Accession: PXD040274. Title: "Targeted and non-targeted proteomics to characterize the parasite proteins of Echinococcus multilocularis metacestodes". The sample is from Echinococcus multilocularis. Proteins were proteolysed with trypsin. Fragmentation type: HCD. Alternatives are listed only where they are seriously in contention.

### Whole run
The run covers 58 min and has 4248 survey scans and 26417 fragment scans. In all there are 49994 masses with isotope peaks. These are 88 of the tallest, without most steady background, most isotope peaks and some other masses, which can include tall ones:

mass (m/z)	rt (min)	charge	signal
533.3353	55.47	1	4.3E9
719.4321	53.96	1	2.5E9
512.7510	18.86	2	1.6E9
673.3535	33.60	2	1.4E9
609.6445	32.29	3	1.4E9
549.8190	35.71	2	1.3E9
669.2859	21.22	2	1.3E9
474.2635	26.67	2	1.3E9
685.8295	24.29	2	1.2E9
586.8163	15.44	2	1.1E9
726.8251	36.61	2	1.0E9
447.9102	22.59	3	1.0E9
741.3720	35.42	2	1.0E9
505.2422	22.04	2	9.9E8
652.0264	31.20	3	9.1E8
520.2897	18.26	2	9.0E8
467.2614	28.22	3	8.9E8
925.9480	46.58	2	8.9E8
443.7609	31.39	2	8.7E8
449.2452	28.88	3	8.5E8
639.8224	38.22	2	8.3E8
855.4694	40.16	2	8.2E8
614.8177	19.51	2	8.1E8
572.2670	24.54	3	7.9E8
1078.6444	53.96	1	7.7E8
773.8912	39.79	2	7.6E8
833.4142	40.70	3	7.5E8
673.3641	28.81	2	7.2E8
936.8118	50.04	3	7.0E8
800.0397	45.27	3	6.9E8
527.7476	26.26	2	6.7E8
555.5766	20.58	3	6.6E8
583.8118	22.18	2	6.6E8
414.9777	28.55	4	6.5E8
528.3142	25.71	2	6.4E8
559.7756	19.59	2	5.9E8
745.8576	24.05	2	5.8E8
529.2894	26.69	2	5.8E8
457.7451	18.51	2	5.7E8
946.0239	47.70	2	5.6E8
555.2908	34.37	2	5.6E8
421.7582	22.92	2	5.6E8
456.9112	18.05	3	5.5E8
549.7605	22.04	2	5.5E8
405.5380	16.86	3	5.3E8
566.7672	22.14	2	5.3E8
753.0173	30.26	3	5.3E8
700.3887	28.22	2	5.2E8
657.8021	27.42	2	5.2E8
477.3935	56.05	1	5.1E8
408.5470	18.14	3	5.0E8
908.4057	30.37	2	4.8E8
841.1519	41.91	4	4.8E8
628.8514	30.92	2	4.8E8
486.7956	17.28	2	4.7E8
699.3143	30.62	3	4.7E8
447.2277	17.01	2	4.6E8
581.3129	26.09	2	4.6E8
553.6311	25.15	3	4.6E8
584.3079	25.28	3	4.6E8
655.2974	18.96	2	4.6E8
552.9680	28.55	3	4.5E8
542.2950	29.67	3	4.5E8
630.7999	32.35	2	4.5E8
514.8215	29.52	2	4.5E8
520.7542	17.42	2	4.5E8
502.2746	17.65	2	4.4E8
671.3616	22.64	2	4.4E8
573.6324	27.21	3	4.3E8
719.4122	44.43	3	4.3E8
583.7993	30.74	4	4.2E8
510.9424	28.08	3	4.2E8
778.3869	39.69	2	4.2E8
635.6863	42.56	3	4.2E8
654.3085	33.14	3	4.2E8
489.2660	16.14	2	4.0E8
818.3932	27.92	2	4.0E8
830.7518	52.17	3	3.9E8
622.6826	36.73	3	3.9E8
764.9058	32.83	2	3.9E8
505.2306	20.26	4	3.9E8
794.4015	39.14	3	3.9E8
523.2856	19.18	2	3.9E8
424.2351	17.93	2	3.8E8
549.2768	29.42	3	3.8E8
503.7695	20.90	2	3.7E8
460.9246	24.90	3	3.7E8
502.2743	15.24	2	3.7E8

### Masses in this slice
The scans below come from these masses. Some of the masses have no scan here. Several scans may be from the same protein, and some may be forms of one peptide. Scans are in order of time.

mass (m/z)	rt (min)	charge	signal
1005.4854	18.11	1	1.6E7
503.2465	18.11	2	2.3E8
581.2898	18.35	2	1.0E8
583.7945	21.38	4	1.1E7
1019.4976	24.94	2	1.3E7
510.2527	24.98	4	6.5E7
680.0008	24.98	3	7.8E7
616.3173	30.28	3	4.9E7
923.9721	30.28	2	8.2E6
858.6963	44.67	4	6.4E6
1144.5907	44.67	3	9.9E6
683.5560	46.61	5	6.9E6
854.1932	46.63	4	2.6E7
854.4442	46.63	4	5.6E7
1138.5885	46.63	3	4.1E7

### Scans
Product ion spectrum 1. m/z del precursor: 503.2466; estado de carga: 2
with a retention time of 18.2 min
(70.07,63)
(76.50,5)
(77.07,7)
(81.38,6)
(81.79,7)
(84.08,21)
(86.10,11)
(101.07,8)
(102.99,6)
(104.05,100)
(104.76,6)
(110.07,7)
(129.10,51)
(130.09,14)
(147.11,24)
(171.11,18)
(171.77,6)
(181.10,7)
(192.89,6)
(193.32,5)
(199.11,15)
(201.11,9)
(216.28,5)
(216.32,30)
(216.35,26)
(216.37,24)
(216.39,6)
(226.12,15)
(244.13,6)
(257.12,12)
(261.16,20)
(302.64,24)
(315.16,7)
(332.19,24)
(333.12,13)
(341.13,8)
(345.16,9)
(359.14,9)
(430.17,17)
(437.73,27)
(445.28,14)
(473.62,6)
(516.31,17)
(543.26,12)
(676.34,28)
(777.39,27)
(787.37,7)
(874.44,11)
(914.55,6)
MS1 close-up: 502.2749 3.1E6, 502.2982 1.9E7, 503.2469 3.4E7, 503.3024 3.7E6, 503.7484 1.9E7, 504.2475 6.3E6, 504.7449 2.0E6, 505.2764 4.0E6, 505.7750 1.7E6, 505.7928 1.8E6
Labelled peaks: M immonium at 104.05, P immonium at 70.07, y1-H2O at 129.10, y6 at 676.34, y7 at 777.39, y8^2 at 437.73, y1 at 147.11, y3 at 332.19, K-NH3 immonium at 84.08, y2 at 261.16, internal PT-CO at 171.11, internal PTC[+57.0215]A at 430.17, y5 at 516.31, internal PT at 199.11, y1-NH3 at 130.09, y4 at 445.28, internal TC[+57.0215]A at 333.12, internal PTC[+57.0215]AI at 543.26, L/I immonium at 86.10, y8 at 874.44, a2 at 201.11, internal C[+57.0215]AI at 345.16, internal PTC[+57.0215] at 359.14, internal PTC[+57.0215]-H2O at 341.13, internal PT-H2O at 181.10, y2-NH3 at 244.13
Peptide call: MPTC[+57.0215]AIANK - 99%
Source protein: Acetyl coenzyme A hydrolase transferase (EmuJ_001087900, A0A068YM40)

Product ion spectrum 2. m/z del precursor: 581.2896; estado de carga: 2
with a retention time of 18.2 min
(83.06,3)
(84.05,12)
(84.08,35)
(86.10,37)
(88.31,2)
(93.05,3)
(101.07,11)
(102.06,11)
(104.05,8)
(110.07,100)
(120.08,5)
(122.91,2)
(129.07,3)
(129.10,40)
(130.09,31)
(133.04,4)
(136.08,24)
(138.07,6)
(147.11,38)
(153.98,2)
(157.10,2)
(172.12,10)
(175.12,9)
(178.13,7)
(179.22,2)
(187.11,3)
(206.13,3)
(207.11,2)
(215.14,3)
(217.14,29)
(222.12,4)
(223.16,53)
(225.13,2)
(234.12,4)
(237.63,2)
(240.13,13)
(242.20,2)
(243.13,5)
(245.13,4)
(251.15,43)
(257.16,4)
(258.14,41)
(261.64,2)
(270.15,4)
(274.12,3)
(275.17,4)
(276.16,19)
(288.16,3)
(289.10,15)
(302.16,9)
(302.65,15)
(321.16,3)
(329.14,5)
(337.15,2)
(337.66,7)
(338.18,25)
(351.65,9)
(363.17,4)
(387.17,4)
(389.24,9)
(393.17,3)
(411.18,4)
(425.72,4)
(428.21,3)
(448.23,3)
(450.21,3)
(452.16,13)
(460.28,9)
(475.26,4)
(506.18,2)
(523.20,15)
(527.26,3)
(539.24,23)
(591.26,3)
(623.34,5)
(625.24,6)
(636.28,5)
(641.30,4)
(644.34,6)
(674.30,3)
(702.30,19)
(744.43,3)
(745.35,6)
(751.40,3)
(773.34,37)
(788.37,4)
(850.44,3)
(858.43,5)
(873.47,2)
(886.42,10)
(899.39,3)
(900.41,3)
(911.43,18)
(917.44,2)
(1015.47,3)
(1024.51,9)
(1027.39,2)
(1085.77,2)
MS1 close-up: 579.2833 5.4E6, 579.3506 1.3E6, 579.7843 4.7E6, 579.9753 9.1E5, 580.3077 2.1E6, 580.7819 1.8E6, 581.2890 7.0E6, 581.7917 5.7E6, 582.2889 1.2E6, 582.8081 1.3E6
Labelled peaks: H immonium at 110.07, a2 at 223.16, b2 at 251.15, y2-H2O at 258.14, y1-H2O at 129.10, y1 at 147.11, b6 at 773.34, L/I immonium at 86.10, K-NH3 immonium at 84.08, y1-NH3 at 130.09, Y immonium at 136.08, b4 at 539.24, y2 at 276.16, b5 at 702.30, y7 at 911.43, internal C[+57.0215]QYA at 523.20, internal C[+57.0215]Q at 289.10, internal C[+57.0215]QY at 452.16, E-H2O immonium at 84.05, Q immonium at 101.07, E immonium at 102.06, b7 at 886.42, y8 at 1024.51, y4 at 460.28, b5^2 at 351.65, y3 at 389.24, a6 at 745.35, y5 at 623.34, a7 at 858.43, internal IE at 243.13, internal QYA at 363.17, b3 at 411.18, b6^2 at 387.17, C(cam) immonium at 133.04, a5 at 674.30, internal IE-CO at 215.14, b3-H2O at 393.17, b8 at 1015.47, y6 at 751.40, internal LC[+57.0215] at 274.12, internal IE-H2O at 225.13
Peptide call: HLC[+57.0215]QYAIEK - 99%
Source protein: Acetyl coenzyme A hydrolase transferase (EmuJ_001087900, A0A068YM40)

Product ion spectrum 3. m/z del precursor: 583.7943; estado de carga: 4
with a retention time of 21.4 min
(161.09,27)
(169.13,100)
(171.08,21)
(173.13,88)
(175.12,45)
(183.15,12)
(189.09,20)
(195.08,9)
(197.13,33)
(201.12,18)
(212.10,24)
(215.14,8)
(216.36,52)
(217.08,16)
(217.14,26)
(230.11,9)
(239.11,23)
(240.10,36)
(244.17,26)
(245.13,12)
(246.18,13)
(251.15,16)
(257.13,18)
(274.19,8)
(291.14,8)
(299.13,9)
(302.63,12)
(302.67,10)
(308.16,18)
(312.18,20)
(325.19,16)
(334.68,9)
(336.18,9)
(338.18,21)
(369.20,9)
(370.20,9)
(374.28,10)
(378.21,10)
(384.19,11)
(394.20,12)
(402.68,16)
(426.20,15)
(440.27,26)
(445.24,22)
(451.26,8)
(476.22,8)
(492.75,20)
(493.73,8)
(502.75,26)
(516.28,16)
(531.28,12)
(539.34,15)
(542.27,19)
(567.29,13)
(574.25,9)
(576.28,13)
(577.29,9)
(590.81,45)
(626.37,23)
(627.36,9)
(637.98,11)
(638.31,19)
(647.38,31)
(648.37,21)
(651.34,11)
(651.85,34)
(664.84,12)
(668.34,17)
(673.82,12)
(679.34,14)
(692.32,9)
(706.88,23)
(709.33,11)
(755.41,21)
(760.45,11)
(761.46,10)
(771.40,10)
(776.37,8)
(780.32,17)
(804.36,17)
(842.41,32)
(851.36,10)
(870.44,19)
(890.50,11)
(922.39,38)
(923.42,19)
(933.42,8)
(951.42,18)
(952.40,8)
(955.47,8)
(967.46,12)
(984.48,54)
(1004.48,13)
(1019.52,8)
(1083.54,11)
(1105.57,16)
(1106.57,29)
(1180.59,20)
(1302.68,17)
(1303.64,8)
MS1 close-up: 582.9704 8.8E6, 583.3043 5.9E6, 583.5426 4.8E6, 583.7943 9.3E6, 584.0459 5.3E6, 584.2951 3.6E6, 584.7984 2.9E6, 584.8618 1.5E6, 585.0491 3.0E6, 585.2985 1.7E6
Labelled peaks: a2 at 173.13, y8 at 984.48, y1 at 175.12, y10^2 at 590.81, y3 at 440.27, b9^2 at 502.75, y5 at 626.37, y6 at 755.41, b3 at 338.18, y10 at 1180.59, y8^2 at 492.75, y2 at 312.18, y7 at 870.44, y9^2 at 542.27, b2 at 201.12, internal PVND at 426.20, y4 at 539.34, b9 at 1004.48, b10^2 at 576.28, y10^3 at 394.20, y8-NH3 at 967.46, y9 at 1083.54, y6^2 at 378.21, b6-H2O^2 at 336.18, y6-H2O^2 at 369.20, b4 at 451.26, b9-H2O^2 at 493.73
Peptide call: TVHIHTEGEFPVNDESVKHR via the M+1 peak - 99%
Source protein: Acetyl coenzyme A hydrolase transferase (EmuJ_001087900, A0A068YM40)

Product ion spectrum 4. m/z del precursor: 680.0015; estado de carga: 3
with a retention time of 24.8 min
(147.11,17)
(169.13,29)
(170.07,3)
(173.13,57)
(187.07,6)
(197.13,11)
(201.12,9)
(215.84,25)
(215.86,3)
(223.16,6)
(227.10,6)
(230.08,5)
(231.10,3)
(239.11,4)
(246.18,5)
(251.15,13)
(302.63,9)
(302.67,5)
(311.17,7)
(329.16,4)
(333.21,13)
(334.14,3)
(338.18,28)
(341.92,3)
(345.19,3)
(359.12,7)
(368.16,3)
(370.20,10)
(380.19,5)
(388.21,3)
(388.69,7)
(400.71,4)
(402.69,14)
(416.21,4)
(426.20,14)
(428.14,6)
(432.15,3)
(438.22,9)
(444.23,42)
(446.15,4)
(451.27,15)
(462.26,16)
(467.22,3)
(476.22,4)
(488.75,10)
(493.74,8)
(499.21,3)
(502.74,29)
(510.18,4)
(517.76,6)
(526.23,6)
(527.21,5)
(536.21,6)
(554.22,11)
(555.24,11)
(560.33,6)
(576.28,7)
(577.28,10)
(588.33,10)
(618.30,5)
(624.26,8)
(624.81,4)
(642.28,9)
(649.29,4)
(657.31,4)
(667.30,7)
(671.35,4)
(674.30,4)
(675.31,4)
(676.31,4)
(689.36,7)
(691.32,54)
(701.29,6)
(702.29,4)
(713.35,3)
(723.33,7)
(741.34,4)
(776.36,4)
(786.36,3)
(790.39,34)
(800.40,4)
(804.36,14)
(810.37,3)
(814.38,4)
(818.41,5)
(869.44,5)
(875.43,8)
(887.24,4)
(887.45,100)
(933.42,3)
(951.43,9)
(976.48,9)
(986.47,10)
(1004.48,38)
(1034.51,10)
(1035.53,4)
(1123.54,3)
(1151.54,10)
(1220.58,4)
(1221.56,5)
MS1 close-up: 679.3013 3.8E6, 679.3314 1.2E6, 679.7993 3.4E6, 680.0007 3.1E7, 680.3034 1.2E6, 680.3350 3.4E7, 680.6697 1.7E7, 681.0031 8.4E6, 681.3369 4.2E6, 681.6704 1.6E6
Labelled peaks: y8 at 887.45, a2 at 173.13, y6 at 691.32, y8^2 at 444.23, b9 at 1004.48, y7 at 790.39, b9^2 at 502.74, internal PV-CO at 169.13, b3 at 338.18, y1 at 147.11, y4 at 462.26, b4 at 451.27, internal PVND at 426.20, y3 at 333.21, internal HI at 251.15, internal PV at 197.13, internal PVNDE at 555.24, y5 at 577.28, b5 at 588.33, b9-H2O at 986.47, b10 at 1151.54, y9 at 1034.51, b8^2 at 438.22, b2 at 201.12, internal PVNDES at 642.28, b8 at 875.43, b9-H2O^2 at 493.74, internal NDE at 359.12, b10^2 at 576.28, internal PVN at 311.17, b6 at 689.36, y9^2 at 517.76, internal EG at 187.07, a5 at 560.33, internal HI-CO at 223.16, b7 at 818.41, internal ND at 230.08, y8-H2O at 869.44, y2 at 246.18, b7-H2O^2 at 400.71, internal HT at 239.11, y6-NH3 at 674.30, internal NDES at 446.15, b7-H2O at 800.40, y11 at 1220.58, b11^2 at 624.81, y12^2 at 675.31, internal HTE at 368.16, b6^2 at 345.19, internal TE at 231.10, internal HIH at 388.21, internal GEF at 334.14
Peptide call: TVHIHTEGEFPVNDESVK - 99%
Source protein: Acetyl coenzyme A hydrolase transferase (EmuJ_001087900, A0A068YM40)

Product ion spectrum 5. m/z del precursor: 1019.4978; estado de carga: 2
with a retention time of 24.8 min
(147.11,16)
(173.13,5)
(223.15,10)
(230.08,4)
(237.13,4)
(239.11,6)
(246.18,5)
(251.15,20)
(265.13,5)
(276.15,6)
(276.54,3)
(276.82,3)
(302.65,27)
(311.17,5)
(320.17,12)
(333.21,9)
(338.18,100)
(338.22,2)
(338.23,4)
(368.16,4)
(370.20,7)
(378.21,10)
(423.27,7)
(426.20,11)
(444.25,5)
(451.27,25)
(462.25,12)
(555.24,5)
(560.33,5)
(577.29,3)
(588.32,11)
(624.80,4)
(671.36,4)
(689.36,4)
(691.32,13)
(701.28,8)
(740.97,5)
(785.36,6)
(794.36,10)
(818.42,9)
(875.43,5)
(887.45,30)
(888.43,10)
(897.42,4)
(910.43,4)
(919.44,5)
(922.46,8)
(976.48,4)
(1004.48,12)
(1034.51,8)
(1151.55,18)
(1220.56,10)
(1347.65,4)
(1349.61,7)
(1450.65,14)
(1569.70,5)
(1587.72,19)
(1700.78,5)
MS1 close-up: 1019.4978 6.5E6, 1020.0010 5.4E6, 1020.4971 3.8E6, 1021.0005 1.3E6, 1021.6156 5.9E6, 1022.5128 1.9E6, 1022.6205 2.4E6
The same neutral mass as scan 4, at another charge and at about the same time. Recurring here: scan 4's y2, y3, y4, y5, y6, y8, y9 and y11.
Labelled peaks: b3 at 338.18, y8 at 887.45, b4 at 451.27, internal HI at 251.15, y14 at 1587.72, b10 at 1151.55, y1 at 147.11, y13 at 1450.65, y6 at 691.32, b3-H2O at 320.17, b9 at 1004.48, y4 at 462.25, b5 at 588.32, internal PVND at 426.20, internal HI-CO at 223.15, y14^2 at 794.36, y11 at 1220.56, b7 at 818.42, y3 at 333.21, y9 at 1034.51, y12 at 1349.61, a4 at 423.27, y14-H2O^2 at 785.36, internal HT at 239.11, internal PVNDE at 555.24, internal PVN at 311.17, b8 at 875.43, a5 at 560.33, y14-H2O at 1569.70, y4-H2O at 444.25, y16^2 at 919.44, a2 at 173.13, y2 at 246.18, b6 at 689.36, y16-H2O^2 at 910.43, internal ND at 230.08, b11^2 at 624.80, b12 at 1347.65, a9 at 976.48, internal VH at 237.13, internal HTE at 368.16, b6-H2O at 671.36, y5 at 577.29
Peptide call: TVHIHTEGEFPVNDESVK - 99%
Source protein: Acetyl coenzyme A hydrolase transferase (EmuJ_001087900, A0A068YM40)

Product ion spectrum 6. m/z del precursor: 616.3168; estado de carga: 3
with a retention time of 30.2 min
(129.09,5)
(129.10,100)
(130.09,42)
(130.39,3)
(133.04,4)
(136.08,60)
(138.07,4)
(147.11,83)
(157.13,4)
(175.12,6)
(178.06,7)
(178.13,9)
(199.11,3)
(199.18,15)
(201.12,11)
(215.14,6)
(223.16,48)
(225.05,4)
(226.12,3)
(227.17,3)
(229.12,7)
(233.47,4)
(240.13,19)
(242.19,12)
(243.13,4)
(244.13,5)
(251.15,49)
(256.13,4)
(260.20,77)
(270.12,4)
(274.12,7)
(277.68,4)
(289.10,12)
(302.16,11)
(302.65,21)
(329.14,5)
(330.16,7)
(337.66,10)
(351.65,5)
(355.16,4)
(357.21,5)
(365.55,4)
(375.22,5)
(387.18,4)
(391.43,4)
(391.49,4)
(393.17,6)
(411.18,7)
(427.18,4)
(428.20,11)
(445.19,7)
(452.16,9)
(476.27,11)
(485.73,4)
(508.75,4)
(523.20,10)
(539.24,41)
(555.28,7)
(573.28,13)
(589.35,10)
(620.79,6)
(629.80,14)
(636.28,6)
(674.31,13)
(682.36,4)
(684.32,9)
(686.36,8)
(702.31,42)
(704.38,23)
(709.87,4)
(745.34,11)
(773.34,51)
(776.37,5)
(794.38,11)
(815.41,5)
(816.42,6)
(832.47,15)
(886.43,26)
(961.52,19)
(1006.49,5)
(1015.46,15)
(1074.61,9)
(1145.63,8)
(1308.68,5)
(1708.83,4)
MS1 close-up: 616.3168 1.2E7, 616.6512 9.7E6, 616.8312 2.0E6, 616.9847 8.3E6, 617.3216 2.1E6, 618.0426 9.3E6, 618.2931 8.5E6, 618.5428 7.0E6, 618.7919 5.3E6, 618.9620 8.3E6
Compared with scan 2, this peptide measures about 685.36 Da heavier. Shared peaks include that scan's b4, b5, b5^2, b6, b6^2, b7, b8 and y1. Moved by the same mass: scan 2's y2 to 961.52 (y8 here), y3 to 1074.61 (y9 here), y4 to 1145.63 (y10 here).
Labelled peaks: y1-H2O at 129.10, y1 at 147.11, y2 at 260.20, Y immonium at 136.08, b6 at 773.34, b2 at 251.15, a2 at 223.16, b5 at 702.31, y1-NH3 at 130.09, b4 at 539.24, b7 at 886.43, y6 at 704.38, y8 at 961.52, b8 at 1015.46, y7 at 832.47, b10^2 at 629.80, a5 at 674.31, internal C[+57.0215]Q at 289.10, y2-H2O at 242.19, a6 at 745.34, b13^2 at 794.38, internal DL-CO at 201.12, y4 at 476.27, y5 at 589.35, internal C[+57.0215]QYA at 523.20, y9 at 1074.61, internal C[+57.0215]QY at 452.16, y10 at 1145.63, y6-H2O at 686.36, b3 at 411.18, internal DLTD at 445.19, internal DL at 229.12, internal DLT at 330.16, internal LC[+57.0215] at 274.12, internal LT at 215.14, b3-H2O at 393.17, b10-H2O^2 at 620.79, y3 at 375.22, y3-H2O at 357.21, b5^2 at 351.65, internal KD at 244.13, y12-H2O^2 at 709.87, internal IE at 243.13, C(cam) immonium at 133.04, b6^2 at 387.18, b4^2 at 270.12
Peptide call: HLC[+57.0215]QYAIEKDLTDIK - 99%
Source protein: Acetyl coenzyme A hydrolase transferase (EmuJ_001087900, A0A068YM40)

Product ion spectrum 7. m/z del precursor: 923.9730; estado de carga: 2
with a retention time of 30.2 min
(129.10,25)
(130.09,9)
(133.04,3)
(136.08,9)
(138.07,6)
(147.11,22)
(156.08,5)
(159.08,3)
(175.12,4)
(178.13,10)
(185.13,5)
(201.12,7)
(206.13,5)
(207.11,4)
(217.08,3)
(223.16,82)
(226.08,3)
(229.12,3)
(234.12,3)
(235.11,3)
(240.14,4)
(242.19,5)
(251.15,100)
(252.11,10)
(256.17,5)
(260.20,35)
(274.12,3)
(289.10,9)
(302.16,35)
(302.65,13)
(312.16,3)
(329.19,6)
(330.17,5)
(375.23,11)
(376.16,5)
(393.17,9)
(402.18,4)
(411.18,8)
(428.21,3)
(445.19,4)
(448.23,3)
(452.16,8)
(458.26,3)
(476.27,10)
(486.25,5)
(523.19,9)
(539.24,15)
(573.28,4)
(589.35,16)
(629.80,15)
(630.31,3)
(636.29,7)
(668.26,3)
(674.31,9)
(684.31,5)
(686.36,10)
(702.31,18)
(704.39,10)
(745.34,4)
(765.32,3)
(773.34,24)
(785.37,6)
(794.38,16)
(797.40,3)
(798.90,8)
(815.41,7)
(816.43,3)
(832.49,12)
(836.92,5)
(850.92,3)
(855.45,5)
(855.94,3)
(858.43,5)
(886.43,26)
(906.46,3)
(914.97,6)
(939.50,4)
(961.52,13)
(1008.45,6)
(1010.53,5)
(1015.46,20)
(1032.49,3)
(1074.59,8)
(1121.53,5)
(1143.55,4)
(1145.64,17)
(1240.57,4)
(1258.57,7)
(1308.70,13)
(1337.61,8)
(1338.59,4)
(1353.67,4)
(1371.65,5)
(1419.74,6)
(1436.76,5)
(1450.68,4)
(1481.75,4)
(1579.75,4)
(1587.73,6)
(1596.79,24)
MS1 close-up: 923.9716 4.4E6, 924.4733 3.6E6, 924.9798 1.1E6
Same neutral mass as scan 6, at another charge and at about the same time. The peaks in common include scan 6's y3, y4, y5, y6, y7, y8, y9 and y10.
Labelled peaks: b2 at 251.15, a2 at 223.16, y2 at 260.20, b7 at 886.43, y1-H2O at 129.10, b6 at 773.34, y13 at 1596.79, y1 at 147.11, b8 at 1015.46, b5 at 702.31, y10 at 1145.64, b13^2 at 794.38, y5 at 589.35, b10^2 at 629.80, b4 at 539.24, y8 at 961.52, y11 at 1308.70, y7 at 832.49, y3 at 375.23, y4 at 476.27, y6 at 704.39, b3-H2O at 393.17, internal C[+57.0215]QYA at 523.19, Y immonium at 136.08, y1-NH3 at 130.09, a5 at 674.31, internal C[+57.0215]Q at 289.10, internal C[+57.0215]QY at 452.16, b3 at 411.18, y9 at 1074.59, y13^2 at 798.90, b10 at 1258.57, internal DL-CO at 201.12, b13 at 1587.73, y12-NH3 at 1419.74, b13-H2O^2 at 785.37, precursor-H2O^2 at 914.97, y14^2 at 855.45, y12 at 1436.76, internal AI at 185.13, a7 at 858.43, internal DLT at 330.17, y2-H2O at 242.19, internal IEKD at 486.25, b11 at 1371.65, internal YA-CO at 207.11, internal DLTD at 445.19, b11-H2O at 1353.67, y13-NH3 at 1579.75, a6 at 745.34, internal LC[+57.0215]Q at 402.18, b9 at 1143.55, b10-H2O at 1240.57, internal YA at 235.11, b14^2 at 850.92, C(cam) immonium at 133.04, y4-H2O at 458.26, internal LC[+57.0215] at 274.12, internal TD at 217.08, internal DLT-H2O at 312.16, internal DL at 229.12
Peptide call: HLC[+57.0215]QYAIEKDLTDIK - 99%
Source protein: Acetyl coenzyme A hydrolase transferase (EmuJ_001087900, A0A068YM40)

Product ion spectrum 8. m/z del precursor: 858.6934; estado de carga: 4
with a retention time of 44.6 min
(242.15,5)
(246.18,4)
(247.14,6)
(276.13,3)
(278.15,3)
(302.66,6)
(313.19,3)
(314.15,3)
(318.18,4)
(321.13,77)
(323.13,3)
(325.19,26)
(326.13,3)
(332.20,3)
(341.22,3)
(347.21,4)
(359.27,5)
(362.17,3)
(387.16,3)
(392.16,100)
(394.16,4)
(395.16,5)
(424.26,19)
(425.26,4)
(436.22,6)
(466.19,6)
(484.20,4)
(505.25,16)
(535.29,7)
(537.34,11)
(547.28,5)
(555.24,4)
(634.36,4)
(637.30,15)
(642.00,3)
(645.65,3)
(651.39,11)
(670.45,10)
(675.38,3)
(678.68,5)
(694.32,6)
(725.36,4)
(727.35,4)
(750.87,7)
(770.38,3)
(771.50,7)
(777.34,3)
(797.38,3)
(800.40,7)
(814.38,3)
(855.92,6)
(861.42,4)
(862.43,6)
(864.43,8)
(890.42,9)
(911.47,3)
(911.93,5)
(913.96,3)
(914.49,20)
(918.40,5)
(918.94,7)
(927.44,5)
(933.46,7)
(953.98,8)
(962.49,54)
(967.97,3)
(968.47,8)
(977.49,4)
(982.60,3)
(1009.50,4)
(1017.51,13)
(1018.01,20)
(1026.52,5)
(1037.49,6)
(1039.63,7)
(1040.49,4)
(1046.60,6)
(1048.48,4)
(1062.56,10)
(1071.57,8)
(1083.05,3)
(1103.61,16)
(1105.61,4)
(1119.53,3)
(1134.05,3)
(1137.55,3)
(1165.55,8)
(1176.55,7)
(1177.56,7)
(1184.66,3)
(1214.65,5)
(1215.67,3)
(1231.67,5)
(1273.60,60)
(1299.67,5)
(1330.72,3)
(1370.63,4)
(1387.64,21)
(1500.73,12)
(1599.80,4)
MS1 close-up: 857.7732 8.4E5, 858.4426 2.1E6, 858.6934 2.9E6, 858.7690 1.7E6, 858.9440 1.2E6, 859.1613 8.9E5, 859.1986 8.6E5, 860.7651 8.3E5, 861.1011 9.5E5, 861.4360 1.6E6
Labelled peaks: y11 at 1103.61, y6 at 670.45, b18-NH3^2 at 968.47, y7 at 771.50, y10 at 1046.60, y3 at 359.27, b17^2 at 927.44, y24-H2O^2 at 1299.67, y12 at 1231.67, y12-NH3 at 1214.65, b6-NH3 at 555.24, y2 at 246.18, b13-H2O^2 at 725.36, b5-NH3 at 484.20, b16-H2O^2 at 861.42, b18-H2O^2 at 967.97, b3-NH3 at 326.13, y10-CH4SO at 982.60, b8-NH3 at 797.38
Peptide call: QVDSAAELFQHLQSGQNVFVQGGAM[+15.9949]TPTILVK via the M+2 peak - 90%
Source protein: Acetyl coenzyme A hydrolase transferase (EmuJ_001087900, A0A068YM40)

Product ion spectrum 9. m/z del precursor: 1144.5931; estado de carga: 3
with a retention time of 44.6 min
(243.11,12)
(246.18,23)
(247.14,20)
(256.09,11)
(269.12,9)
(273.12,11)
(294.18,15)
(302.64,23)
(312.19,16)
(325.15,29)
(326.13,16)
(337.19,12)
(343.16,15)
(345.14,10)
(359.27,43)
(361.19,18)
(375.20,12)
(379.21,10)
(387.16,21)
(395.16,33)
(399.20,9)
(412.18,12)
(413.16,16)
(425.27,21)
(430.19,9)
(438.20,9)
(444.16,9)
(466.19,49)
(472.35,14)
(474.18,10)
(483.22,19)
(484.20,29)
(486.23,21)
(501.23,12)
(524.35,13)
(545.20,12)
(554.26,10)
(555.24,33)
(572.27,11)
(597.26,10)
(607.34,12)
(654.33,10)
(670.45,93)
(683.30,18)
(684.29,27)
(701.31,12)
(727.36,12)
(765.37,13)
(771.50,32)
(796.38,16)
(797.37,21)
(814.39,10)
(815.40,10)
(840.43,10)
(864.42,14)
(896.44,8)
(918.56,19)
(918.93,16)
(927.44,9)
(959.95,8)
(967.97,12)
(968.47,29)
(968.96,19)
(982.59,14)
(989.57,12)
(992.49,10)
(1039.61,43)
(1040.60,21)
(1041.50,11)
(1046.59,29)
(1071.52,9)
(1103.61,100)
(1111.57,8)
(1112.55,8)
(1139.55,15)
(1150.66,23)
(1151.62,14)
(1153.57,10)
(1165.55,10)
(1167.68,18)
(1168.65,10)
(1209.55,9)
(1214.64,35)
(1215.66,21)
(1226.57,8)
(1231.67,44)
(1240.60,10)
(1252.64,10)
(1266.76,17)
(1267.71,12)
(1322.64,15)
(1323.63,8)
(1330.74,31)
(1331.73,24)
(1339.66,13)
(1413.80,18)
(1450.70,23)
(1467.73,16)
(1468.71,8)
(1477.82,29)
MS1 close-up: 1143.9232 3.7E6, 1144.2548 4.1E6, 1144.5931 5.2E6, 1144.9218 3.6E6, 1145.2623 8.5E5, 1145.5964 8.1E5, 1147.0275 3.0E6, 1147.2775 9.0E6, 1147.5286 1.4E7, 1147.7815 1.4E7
Labelled peaks: y11 at 1103.61, y6 at 670.45, y12 at 1231.67, y3 at 359.27, y11-CH4SO at 1039.61, y12-NH3 at 1214.64, b6-NH3 at 555.24, y7 at 771.50, y13 at 1330.74, y14 at 1477.82, b18-NH3^2 at 968.47, b5-NH3 at 484.20, b3-H2O at 325.15, y10 at 1046.59, b7-NH3 at 684.29, y2 at 246.18, b13-NH3 at 1450.70, internal SGQN at 387.16, internal PTIL at 425.27, b8-NH3 at 797.37, internal VF at 247.14, b5-H2O at 483.22, y14-CH4SO at 1413.80, b7-H2O at 683.30, y12-CH4SO at 1167.68, b3-NH3 at 326.13, b17-NH3^2 at 918.93, internal PTI at 312.19, b13 at 1467.73, b4-NH3 at 413.16, b8-H2O at 796.38, b3 at 343.16, internal PTI-H2O at 294.18, b12-NH3 at 1322.64, y4 at 472.35, y10-CH4SO at 982.59, b12 at 1339.66, internal PTILV at 524.35, b18-H2O^2 at 967.97, b4-H2O at 412.18, b5 at 501.23, y12-H2O^2 at 607.34, b7 at 701.31, internal QN at 243.11, y9 at 989.57, internal FVQ at 375.20, b6 at 572.27, b19-H2O^2 at 1041.50, internal QSG at 273.12, b6-H2O at 554.26, b8 at 814.39, internal QHL at 379.21, internal DSAA at 345.14, b4 at 430.19, b17^2 at 927.44, internal GQNV at 399.20, b11-NH3 at 1209.55, b10-H2O at 1071.52, b11 at 1226.57
Peptide call: QVDSAAELFQHLQSGQNVFVQGGAM[+15.9949]TPTILVK via the M+2 peak - 98%
Source protein: Acetyl coenzyme A hydrolase transferase (EmuJ_001087900, A0A068YM40)

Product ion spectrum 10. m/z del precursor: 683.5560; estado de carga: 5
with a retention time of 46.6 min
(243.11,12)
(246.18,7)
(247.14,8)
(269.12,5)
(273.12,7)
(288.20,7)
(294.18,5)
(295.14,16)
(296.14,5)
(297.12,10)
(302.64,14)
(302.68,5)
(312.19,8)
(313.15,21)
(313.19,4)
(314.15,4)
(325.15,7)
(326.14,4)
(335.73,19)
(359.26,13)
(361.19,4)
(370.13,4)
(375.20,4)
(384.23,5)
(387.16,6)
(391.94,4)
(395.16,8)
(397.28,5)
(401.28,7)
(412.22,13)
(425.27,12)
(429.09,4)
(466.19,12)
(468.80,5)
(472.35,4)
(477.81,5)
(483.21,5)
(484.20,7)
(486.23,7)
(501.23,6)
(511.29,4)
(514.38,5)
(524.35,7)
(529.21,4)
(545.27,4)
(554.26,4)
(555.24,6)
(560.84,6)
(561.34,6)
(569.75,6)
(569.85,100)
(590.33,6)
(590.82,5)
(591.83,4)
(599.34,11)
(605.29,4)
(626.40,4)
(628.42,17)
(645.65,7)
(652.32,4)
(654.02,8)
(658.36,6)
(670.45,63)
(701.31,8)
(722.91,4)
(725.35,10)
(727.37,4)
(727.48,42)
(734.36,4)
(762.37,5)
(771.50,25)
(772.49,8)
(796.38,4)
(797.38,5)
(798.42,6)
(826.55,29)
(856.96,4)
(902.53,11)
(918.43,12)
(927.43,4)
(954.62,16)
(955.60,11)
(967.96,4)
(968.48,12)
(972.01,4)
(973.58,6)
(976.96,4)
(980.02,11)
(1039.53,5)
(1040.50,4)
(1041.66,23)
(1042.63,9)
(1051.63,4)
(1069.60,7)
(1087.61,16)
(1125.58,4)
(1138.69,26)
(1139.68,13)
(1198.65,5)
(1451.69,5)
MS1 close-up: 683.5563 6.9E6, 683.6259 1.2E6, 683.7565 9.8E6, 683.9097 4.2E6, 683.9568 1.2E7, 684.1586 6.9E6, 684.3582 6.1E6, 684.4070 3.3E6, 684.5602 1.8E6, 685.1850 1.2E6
Labelled peaks: y6 at 670.45, y7 at 771.50, y6^2 at 335.73, y11 at 1087.61, y3 at 359.26, internal QGG at 243.11, b17-H2O^2 at 918.43, b18-NH3^2 at 968.48, internal PTIL at 425.27, y8 at 902.53, y12-H2O^2 at 599.34, b13-H2O^2 at 725.35, b7 at 701.31, internal PTI at 312.19, internal PTILV at 524.35, b3-H2O at 325.15, y11-H2O at 1069.60, y2 at 246.18, b5-NH3 at 484.20, internal QSG at 273.12, internal SGQN at 387.16, b6-NH3 at 555.24, y9 at 973.58, b5 at 501.23, b8-NH3 at 797.38, internal PTI-H2O at 294.18, y12-NH3 at 1198.65, b5-H2O at 483.21, y4 at 472.35, b3-NH3 at 326.14, b18-H2O^2 at 967.96, b6-H2O at 554.26, y14-NH3^2 at 722.91, b18^2 at 976.96, internal QGGA at 314.15, b13^2 at 734.36, b17^2 at 927.43, internal FVQ at 375.20, b11-NH3^2 at 605.29, b8-H2O at 796.38
Peptide call: QVDSAAELFQHLQSGQNVFVQGGAMTPTILVK - 90%
Source protein: Acetyl coenzyme A hydrolase transferase (EmuJ_001087900, A0A068YM40)

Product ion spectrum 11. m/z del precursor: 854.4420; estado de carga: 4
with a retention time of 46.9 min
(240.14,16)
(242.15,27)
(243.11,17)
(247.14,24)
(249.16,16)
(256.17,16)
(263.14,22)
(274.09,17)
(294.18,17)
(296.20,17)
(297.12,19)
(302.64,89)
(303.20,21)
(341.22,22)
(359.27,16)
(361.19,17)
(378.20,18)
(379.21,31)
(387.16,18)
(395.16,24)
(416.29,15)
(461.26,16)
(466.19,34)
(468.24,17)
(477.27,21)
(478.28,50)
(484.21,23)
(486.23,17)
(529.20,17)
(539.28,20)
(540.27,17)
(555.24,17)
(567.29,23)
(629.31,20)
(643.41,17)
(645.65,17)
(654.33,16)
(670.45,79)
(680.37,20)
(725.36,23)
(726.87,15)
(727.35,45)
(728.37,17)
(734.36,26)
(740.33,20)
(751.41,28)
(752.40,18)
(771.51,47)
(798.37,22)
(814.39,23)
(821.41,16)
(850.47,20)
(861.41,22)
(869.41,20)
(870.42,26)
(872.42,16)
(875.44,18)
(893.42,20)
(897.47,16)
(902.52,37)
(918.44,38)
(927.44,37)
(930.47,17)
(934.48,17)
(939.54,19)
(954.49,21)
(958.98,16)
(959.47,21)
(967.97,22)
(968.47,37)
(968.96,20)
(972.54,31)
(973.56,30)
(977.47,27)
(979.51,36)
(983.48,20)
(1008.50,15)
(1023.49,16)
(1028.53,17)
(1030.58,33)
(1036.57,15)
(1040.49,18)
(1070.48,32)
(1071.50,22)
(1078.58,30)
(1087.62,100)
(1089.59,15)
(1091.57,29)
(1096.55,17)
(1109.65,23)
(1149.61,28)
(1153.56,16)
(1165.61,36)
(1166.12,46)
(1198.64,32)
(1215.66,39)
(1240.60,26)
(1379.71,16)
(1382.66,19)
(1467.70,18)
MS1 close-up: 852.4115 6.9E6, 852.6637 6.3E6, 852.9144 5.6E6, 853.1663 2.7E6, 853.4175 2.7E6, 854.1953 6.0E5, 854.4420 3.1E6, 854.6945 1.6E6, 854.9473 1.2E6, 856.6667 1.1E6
Labelled peaks: y11 at 1087.62, y6 at 670.45, y9-H2O^2 at 478.28, y7 at 771.51, y12 at 1215.66, b17-H2O^2 at 918.44, b17^2 at 927.44, b18-NH3^2 at 968.47, y8 at 902.52, y10 at 1030.58, y12-NH3 at 1198.64, internal QHL at 379.21, y9 at 973.56, b16^2 at 870.42, b13^2 at 734.36, b8 at 814.39, b13-H2O^2 at 725.36, b5-NH3 at 484.21, b10-H2O at 1071.50, b16-H2O^2 at 861.41, b18-H2O^2 at 967.97, b13 at 1467.70, internal SGQN at 387.16, b6-NH3 at 555.24, internal QGG at 243.11, y3 at 359.27
Peptide call: QVDSAAELFQHLQSGQNVFVQGGAMTPTILVK via the M+1 peak - 80%; alternatively QVDSAAELFQHLQSGQN[+0.9840]VFVQGGAMTPTILVK - 5%
Source protein: Acetyl coenzyme A hydrolase transferase (EmuJ_001087900, A0A068YM40)

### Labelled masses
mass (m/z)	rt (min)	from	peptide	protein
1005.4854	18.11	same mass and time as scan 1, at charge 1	MPTC[+57.0215]AIANK	Acetyl coenzyme A hydrolase transferase (A0A068YM40)
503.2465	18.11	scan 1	MPTC[+57.0215]AIANK	Acetyl coenzyme A hydrolase transferase (A0A068YM40)
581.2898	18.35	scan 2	HLC[+57.0215]QYAIEK	Acetyl coenzyme A hydrolase transferase (A0A068YM40)
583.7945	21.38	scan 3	TVHIHTEGEFPVNDESVKHR via the M+1 peak	Acetyl coenzyme A hydrolase transferase (A0A068YM40)
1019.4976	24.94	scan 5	TVHIHTEGEFPVNDESVK	Acetyl coenzyme A hydrolase transferase (A0A068YM40)
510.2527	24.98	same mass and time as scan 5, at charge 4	TVHIHTEGEFPVNDESVK	Acetyl coenzyme A hydrolase transferase (A0A068YM40)
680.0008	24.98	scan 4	TVHIHTEGEFPVNDESVK	Acetyl coenzyme A hydrolase transferase (A0A068YM40)
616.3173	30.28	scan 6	HLC[+57.0215]QYAIEKDLTDIK	Acetyl coenzyme A hydrolase transferase (A0A068YM40)
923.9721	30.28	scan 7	HLC[+57.0215]QYAIEKDLTDIK	Acetyl coenzyme A hydrolase transferase (A0A068YM40)
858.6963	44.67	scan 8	QVDSAAELFQHLQSGQNVFVQGGAM[+15.9949]TPTILVK via the M+2 peak	Acetyl coenzyme A hydrolase transferase (A0A068YM40)
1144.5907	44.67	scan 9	QVDSAAELFQHLQSGQNVFVQGGAM[+15.9949]TPTILVK via the M+2 peak	Acetyl coenzyme A hydrolase transferase (A0A068YM40)
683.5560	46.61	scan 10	QVDSAAELFQHLQSGQNVFVQGGAMTPTILVK	Acetyl coenzyme A hydrolase transferase (A0A068YM40)
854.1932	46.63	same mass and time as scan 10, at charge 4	QVDSAAELFQHLQSGQNVFVQGGAMTPTILVK	Acetyl coenzyme A hydrolase transferase (A0A068YM40)
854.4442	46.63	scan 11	QVDSAAELFQHLQSGQNVFVQGGAMTPTILVK via the M+1 peak (uncertain)	Acetyl coenzyme A hydrolase transferase (A0A068YM40)
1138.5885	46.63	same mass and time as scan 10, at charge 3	QVDSAAELFQHLQSGQNVFVQGGAMTPTILVK	Acetyl coenzyme A hydrolase transferase (A0A068YM40)

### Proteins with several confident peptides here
- Scans 1, 2, 3, 4, 5, 6, 7, 8, 9, 10 and 11: 6 peptides of Acetyl coenzyme A hydrolase transferase (EmuJ_001087900, A0A068YM40). These scans cover residues 28-36 and 40-106 of its 506 residues.